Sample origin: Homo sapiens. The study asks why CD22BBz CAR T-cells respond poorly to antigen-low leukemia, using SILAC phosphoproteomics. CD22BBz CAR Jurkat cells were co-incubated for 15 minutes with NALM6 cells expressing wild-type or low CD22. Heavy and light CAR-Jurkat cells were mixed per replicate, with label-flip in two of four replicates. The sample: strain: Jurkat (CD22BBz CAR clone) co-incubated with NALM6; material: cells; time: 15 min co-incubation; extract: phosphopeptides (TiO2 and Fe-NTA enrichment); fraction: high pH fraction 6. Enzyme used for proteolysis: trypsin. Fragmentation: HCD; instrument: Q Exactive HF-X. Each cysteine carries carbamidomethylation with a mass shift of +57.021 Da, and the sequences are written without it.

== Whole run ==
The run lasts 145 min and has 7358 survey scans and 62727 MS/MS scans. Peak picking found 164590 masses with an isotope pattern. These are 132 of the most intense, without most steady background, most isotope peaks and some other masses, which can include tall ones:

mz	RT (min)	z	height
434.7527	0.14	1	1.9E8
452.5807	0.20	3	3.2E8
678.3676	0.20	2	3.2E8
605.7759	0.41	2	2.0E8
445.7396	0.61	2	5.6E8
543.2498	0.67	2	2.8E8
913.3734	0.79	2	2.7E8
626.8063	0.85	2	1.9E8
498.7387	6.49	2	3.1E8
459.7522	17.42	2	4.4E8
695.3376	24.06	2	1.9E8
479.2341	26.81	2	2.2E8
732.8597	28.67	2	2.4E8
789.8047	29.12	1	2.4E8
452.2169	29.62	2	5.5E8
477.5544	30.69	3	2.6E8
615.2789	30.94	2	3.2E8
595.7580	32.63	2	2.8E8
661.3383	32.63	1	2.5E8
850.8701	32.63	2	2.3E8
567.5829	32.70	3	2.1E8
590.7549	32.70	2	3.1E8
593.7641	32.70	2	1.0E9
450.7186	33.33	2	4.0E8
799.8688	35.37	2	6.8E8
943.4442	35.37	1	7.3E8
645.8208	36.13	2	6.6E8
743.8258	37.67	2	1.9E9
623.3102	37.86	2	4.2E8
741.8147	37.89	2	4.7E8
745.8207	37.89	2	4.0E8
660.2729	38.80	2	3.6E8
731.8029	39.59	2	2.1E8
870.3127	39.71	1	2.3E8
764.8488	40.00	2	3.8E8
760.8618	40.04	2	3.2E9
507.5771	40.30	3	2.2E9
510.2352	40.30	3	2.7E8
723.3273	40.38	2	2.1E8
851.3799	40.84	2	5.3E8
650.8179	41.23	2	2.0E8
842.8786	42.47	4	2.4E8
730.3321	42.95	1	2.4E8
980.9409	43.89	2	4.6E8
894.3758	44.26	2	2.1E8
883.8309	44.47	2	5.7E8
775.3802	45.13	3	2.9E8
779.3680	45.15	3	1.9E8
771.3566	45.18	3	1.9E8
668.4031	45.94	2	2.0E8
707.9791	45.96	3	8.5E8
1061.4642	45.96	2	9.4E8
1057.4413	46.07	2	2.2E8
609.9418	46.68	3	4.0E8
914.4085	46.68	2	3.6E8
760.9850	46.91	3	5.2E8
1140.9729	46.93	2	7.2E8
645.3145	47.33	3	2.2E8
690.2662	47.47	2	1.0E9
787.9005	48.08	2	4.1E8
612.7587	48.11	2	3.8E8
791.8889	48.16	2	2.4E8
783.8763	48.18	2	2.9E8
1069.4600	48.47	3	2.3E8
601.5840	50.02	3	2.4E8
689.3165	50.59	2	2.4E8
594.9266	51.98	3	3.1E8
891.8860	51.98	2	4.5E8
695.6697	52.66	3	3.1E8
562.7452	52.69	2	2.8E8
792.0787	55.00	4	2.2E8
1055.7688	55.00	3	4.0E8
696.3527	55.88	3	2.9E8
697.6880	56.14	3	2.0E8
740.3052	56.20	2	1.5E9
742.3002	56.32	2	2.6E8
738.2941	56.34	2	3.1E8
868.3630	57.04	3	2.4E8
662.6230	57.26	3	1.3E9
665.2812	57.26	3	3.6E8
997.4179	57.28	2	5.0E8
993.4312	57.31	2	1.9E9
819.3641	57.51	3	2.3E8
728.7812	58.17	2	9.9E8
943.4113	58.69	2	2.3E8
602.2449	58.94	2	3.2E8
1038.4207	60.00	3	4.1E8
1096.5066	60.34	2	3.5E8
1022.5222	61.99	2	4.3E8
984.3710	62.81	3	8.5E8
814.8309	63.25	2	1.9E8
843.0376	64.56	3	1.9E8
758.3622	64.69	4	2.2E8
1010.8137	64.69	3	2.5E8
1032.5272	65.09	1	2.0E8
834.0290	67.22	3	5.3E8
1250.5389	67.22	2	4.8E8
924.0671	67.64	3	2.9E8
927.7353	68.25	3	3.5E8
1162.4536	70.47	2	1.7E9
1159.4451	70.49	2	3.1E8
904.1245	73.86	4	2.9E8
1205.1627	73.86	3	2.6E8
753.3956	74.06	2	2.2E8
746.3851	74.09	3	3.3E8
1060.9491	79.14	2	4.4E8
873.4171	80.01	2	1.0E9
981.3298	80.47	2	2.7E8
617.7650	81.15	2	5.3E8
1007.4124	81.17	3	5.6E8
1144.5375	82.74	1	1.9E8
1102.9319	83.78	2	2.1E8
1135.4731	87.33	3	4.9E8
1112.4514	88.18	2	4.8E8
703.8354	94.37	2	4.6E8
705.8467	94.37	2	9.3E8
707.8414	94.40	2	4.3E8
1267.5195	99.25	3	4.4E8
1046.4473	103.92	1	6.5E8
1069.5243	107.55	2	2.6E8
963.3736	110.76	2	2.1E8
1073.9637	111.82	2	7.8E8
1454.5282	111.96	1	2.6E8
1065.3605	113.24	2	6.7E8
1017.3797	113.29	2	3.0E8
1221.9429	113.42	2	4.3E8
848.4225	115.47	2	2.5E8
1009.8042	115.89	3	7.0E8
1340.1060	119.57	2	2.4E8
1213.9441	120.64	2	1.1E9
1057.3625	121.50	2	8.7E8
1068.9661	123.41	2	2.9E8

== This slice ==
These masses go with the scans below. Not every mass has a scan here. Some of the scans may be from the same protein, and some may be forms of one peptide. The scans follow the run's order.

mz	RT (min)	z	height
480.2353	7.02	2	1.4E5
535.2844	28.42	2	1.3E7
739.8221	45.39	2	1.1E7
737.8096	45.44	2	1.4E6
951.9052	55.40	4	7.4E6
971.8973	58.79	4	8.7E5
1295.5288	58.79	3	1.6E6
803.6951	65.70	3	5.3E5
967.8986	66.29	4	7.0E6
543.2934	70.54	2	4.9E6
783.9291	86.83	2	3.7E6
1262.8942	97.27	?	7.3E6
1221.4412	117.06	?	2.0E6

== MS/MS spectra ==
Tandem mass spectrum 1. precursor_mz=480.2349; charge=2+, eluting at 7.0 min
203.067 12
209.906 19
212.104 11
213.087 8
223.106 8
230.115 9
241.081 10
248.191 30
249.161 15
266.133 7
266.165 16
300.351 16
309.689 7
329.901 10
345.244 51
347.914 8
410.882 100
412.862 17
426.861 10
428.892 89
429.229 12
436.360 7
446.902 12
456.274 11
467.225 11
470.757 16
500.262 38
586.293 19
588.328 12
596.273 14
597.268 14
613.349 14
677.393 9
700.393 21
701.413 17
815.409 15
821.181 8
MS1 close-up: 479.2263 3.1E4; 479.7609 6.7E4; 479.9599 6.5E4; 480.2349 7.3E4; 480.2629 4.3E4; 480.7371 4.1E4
Fragment annotation:
y2	266.17
y3	429.23
y4	500.26
y5	613.35
y7	815.41
Best match: GSDSIAYDK(+4.03)
Chance of being right: 0.99

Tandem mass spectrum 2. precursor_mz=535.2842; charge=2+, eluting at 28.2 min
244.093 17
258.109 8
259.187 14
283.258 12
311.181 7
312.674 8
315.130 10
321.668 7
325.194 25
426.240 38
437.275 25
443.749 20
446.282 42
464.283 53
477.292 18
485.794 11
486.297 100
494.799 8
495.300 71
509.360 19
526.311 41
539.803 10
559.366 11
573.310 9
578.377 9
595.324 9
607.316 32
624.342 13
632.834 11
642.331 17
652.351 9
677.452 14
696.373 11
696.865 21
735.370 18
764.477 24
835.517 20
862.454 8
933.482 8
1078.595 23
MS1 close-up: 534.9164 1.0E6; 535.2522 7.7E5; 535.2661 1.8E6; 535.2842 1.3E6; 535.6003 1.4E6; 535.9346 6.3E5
Fragment annotation:
y4	526.31
y2-NH3	311.18
y5-H3PO4	595.32
y6-H3PO4	696.37
b2-NH3	259.19
b4-H3PO4	446.28
precursor-H3PO4^2	486.30
Best match: IR(+6.02)TS(+79.97)PTFR(+6.02)
Chance of being right: 0.85
Other contenders: none of these, 0.15

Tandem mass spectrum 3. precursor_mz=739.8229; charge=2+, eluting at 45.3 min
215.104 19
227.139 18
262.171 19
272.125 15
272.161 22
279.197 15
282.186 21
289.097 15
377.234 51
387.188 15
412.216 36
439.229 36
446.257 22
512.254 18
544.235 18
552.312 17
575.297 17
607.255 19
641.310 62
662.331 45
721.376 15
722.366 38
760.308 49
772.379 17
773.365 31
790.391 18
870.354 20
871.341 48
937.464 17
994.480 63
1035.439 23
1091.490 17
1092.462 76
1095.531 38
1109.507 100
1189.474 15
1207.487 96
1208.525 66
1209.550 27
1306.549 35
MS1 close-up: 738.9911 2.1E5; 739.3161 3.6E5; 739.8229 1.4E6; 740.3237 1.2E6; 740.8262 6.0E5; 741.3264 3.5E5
Fragment annotation:
y3	377.23
y4	544.24
y6	760.31
y8	1035.44
y9	1092.46
y10	1207.49
y11	1306.55
b3	272.16
b4	387.19
y2-H2O	262.17
y4-H3PO4	446.26
y5-H3PO4	575.30
y6-H3PO4	662.33
y7-H3PO4	790.39
y7-H2O	870.35
y7-NH3	871.34
y8-H3PO4	937.46
y9-H3PO4	994.48
y10-H3PO4	1109.51
y10-H2O	1189.47
internal-VD	215.10
internal-VDG	272.13
Best match: TAVDGFQSES(+79.97)PEK(+4.03)
Chance of being right: 0.99

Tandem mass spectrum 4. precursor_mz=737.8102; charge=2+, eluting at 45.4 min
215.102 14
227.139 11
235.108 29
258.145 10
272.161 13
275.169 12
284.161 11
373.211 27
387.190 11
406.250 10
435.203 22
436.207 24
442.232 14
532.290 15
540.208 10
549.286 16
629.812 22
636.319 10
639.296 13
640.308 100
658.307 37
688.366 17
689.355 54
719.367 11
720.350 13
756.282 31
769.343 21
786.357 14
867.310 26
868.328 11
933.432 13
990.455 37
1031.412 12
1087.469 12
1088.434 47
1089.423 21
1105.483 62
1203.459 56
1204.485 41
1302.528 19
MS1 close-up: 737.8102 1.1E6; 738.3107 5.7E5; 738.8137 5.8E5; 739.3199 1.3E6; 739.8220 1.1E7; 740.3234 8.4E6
Against scan 3, the neutral mass is about 4.03 Da lighter. The peaks in common include scan 3's b3 and b4. Shifted by that mass: scan 3's y3 to 373.21, y4 to 540.21, y6 to 756.28, y8 to 1031.41, y9 to 1088.43.
Fragment annotation:
y3	373.21
y4	540.21
y6	756.28
y8	1031.41
y9	1088.43
y10	1203.46
y11	1302.53
b3	272.16
b4	387.19
y2-H2O	258.15
y4-H3PO4	442.23
y6-H3PO4	658.31
y7-H3PO4	786.36
y7-NH3	867.31
y8-H3PO4	933.43
y9-H3PO4	990.46
y10-H3PO4	1105.48
internal-VD	215.10
Best match: TAVDGFQSES(+79.97)PEK
Chance of being right: 0.99

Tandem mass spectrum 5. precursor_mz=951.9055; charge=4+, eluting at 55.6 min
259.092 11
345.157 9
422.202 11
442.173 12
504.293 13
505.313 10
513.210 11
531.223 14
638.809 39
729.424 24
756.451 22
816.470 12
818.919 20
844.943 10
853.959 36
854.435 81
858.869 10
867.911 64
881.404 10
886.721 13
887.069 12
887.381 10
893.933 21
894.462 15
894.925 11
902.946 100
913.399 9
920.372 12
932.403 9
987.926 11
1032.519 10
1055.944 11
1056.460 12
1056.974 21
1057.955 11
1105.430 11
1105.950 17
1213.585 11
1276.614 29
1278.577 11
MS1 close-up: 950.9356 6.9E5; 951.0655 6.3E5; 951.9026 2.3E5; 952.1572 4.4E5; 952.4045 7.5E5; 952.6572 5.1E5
Fragment annotation:
y7	729.42
y10	1032.52
y12	1276.61
y12^2	638.81
y17^2	932.40
b4	504.29
y18-NH3^2	987.93
b11-H3PO4	1213.59
Best match: IK(+4.03)EEPVS(+79.97)EEGEEDEEQEAEEEPM(+15.99)DTSPSGLHSK(+4.03)
Chance of being right: 0.60
Other contenders: none of these, 0.40

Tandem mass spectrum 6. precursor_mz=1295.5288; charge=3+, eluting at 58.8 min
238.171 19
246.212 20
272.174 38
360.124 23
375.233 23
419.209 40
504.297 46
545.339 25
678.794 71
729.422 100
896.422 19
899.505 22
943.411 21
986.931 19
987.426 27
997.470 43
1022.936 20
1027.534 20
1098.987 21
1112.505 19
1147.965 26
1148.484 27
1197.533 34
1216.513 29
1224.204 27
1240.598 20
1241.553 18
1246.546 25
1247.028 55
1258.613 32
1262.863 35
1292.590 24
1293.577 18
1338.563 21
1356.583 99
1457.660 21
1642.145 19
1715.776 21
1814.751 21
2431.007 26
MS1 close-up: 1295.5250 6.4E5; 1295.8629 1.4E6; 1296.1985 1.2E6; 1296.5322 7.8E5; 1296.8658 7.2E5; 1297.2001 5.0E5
Fragment annotation:
y2	238.17
y3	375.23
y5	545.34
y7	729.42
y8	896.42
y9	997.47
y10	1112.51
y12	1356.58
y12^2	678.79
y16	1814.75
b2	246.21
b4	504.30
y12-H3PO4	1258.61
y12-CH4SO	1292.59
y12-H2O	1338.56
y29-H3PO4^2	1642.15
b9-H3PO4	1027.53
b13-H3PO4	1457.66
b17-H3PO4^2	986.93
b21-H3PO4	2431.01
precursor-H3PO4^3	1262.86
internal-PM(+15.99)D	360.12
b17-H3PO4^2+i	987.43
Best match: IK(+4.03)EEPVS(+79.97)EEGEEDEEQEAEEEPM(+15.99)DTS(+79.97)PSGLHSK(+4.03)
Chance of being right: 0.90

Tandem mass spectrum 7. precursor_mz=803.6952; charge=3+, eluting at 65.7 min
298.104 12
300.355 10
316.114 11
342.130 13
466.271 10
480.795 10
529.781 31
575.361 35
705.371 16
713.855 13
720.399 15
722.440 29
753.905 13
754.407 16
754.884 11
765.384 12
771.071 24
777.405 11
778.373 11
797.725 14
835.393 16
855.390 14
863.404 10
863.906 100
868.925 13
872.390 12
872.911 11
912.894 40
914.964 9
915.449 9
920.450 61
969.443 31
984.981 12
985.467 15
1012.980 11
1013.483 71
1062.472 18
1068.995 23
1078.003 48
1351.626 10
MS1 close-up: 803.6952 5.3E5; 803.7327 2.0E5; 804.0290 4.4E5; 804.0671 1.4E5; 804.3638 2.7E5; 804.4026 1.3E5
Fragment annotation:
y4	466.27
y15^2	912.89
y16^2	969.44
y18^2	1062.47
y12-H3PO4^2	713.86
y13-H3PO4^2	778.37
y14-H3PO4^2	835.39
y15-H3PO4^2	863.91
y16-H3PO4^2	920.45
y17-H3PO4^2	984.98
y18-H3PO4^2	1013.48
y19-H3PO4^2	1078.00
internal-EGE-H2O	298.10
internal-EGE	316.11
Best match: GVEGELGNEES(+79.97)LDR(+6.02)NEEGLDR(+6.02)
Chance of being right: 0.90

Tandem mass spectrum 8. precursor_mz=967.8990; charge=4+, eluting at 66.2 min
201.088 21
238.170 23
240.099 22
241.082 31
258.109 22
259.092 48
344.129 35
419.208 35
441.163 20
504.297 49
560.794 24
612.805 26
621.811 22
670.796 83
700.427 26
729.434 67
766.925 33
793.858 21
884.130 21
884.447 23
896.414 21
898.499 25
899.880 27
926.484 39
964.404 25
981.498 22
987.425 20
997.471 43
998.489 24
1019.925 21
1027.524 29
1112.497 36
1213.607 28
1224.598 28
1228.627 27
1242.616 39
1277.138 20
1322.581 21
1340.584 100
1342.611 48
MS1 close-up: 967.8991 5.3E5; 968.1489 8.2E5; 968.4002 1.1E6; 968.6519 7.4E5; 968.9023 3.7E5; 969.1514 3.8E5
Against scan 6, this peptide measures about 16.00 Da lighter. Recurring here: scan 6's b4, y2, y8, y9 and y10. Shifted by that mass, divided by the ion's charge: that scan's y12 to 1340.58, y12^2 to 670.80.
Fragment annotation:
y2	238.17
y8	896.41
y9	997.47
y10	1112.50
y12	1340.58
y12^2	670.80
y16^2	899.88
y17^2	964.40
b4	504.30
b6	700.43
y12-H3PO4	1242.62
y12-H2O	1322.58
y12-H3PO4^2	621.81
y18-NH3^2	1019.93
b9-H3PO4	1027.52
b11-H3PO4	1213.61
b14-H3PO4^2	793.86
internal-EA	201.09
internal-EQ-H2O	240.10
internal-EE-H2O	241.08
internal-EQ	258.11
internal-EE	259.09
internal-PMD	344.13
Best match: IK(+4.03)EEPVS(+79.97)EEGEEDEEQEAEEEPMDTS(+79.97)PSGLHSK(+4.03)
Chance of being right: 0.50
Other contenders: IK(+4.03)EEPVS(+79.97)EEGEEDEEQEAEEEPMDTSPS(+79.97)GLHSK(+4.03), 0.30; IK(+4.03)EEPVS(+79.97)EEGEEDEEQEAEEEPMDTSPSGLHS(+79.97)K(+4.03), 0.05; none of these, 0.15
The peaks do not settle the modification site.

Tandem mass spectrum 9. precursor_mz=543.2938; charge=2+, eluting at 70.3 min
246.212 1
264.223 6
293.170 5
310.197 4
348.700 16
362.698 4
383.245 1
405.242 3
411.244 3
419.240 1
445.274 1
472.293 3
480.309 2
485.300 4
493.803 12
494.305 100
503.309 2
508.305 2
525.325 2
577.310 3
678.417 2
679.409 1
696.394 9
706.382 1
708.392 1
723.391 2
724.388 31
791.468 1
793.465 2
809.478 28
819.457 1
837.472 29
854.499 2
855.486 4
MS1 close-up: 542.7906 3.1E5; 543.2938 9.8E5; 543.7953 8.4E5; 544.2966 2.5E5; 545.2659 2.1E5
Fragment annotation:
y2	264.22
b2	310.20
b3	411.24
b4	508.31
y2-H2O	246.21
y4-H3PO4	480.31
y6-H3PO4	678.42
b2-NH3	293.17
b5-H3PO4	577.31
b6-H3PO4	724.39
b6-H3PO4^2	362.70
b7-H3PO4	837.47
b7-H3PO4^2	419.24
a3	383.25
precursor-H3PO4^2	494.31
Best match: FR(+6.02)TPS(+79.97)FLK(+4.03)
Chance of being right: 0.98

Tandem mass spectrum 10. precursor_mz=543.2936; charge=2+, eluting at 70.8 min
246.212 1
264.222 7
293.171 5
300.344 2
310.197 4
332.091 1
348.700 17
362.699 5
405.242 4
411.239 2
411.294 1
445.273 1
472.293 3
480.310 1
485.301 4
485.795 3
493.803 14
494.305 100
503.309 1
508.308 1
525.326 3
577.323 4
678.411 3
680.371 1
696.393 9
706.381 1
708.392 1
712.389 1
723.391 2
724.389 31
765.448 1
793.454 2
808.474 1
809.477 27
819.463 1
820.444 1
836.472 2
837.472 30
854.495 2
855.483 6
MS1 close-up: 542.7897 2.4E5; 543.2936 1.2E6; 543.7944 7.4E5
The same precursor as scan 9 and at about the same time. Shared peaks include scan 9's b2, b3 and y2.
Fragment annotation:
y2	264.22
y3	411.29
b2	310.20
b3	411.24
y2-H2O	246.21
y4-H3PO4	480.31
y6-H3PO4	678.41
b2-NH3	293.17
b5-H3PO4	577.32
b6-H3PO4	724.39
b6-H3PO4^2	362.70
b7-H3PO4	837.47
precursor-H3PO4^2	494.31
Best match: FR(+6.02)TPS(+79.97)FLK(+4.03)
Chance of being right: 0.90
Other contenders: FR(+6.02)T(+79.97)PSFLK(+4.03), 0.10
The peaks do not settle the modification site.

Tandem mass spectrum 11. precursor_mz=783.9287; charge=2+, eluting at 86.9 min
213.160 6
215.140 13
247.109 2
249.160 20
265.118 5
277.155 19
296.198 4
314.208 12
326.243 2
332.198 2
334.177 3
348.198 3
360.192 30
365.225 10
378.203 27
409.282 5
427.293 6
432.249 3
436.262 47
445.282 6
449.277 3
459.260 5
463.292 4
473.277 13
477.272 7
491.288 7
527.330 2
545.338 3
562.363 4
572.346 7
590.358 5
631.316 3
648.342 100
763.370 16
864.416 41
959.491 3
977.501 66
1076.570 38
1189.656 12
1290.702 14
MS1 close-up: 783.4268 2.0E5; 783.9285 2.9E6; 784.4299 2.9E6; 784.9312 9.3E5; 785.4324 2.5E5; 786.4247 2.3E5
Fragment annotation:
y3	365.23
y4	436.26
y6	648.34
y7	763.37
y8	864.42
y9	977.50
y10	1076.57
y11	1189.66
y12	1290.70
b2	277.16
b3	378.20
b4	491.29
b5	590.36
y3-NH3	348.20
y6-NH3	631.32
y9-H2O	959.49
b3-H2O	360.19
b4-H2O	473.28
b5-H2O	572.35
a2	249.16
a4	463.29
a5	562.36
internal-LV	213.16
internal-TL	215.14
internal-YT-H2O	247.11
internal-YT	265.12
internal-TLV-H2O	296.20
internal-TLV	314.21
internal-LVL	326.24
internal-TLVL	427.29
internal-YTLV	477.27
Best match: LYTLVLTDPDAPSR(+6.02)
Chance of being right: 0.99

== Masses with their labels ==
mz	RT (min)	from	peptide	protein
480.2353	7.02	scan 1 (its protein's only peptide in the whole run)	GSDSIAYDK(+4.03)	ADD1 (rests on one peptide)
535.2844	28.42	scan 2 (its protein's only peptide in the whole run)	IR(+6.02)TS(+79.97)PTFR(+6.02)	RPL23A (rests on one peptide)
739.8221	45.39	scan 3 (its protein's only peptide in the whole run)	TAVDGFQSES(+79.97)PEK(+4.03)	CDYL (rests on one peptide)
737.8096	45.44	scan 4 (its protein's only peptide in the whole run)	TAVDGFQSES(+79.97)PEK	CDYL (rests on one peptide)
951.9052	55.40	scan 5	IK(+4.03)EEPVS(+79.97)EEGEEDEEQEAEEEPM(+15.99)DTSPSGLHSK(+4.03) (uncertain)	POLR3E, if the peptide is right
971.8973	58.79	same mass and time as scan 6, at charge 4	IK(+4.03)EEPVS(+79.97)EEGEEDEEQEAEEEPM(+15.99)DTS(+79.97)PSGLHSK(+4.03)	POLR3E
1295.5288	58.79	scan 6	IK(+4.03)EEPVS(+79.97)EEGEEDEEQEAEEEPM(+15.99)DTS(+79.97)PSGLHSK(+4.03)	POLR3E
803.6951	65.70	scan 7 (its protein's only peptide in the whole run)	GVEGELGNEES(+79.97)LDR(+6.02)NEEGLDR(+6.02)	AKAP1 (rests on one peptide)
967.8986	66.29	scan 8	IK(+4.03)EEPVS(+79.97)EEGEEDEEQEAEEEPMDTS(+79.97)PSGLHSK(+4.03) (site uncertain)	POLR3E
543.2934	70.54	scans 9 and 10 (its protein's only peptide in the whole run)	FR(+6.02)TPS(+79.97)FLK(+4.03)	ADD1 (or a close relative) (rests on one peptide)
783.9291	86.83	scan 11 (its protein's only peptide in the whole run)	LYTLVLTDPDAPSR(+6.02)	PEBP1 (rests on one peptide)
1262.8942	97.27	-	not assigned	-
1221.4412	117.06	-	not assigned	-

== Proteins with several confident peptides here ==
- Scans 1, 9 and 10: 2 peptides of Alpha-adducin (ADD1, P35611). These scans cover residues 132-140 and 722-729 of its 737 residues. 1 of the peptides could also come from a close relative.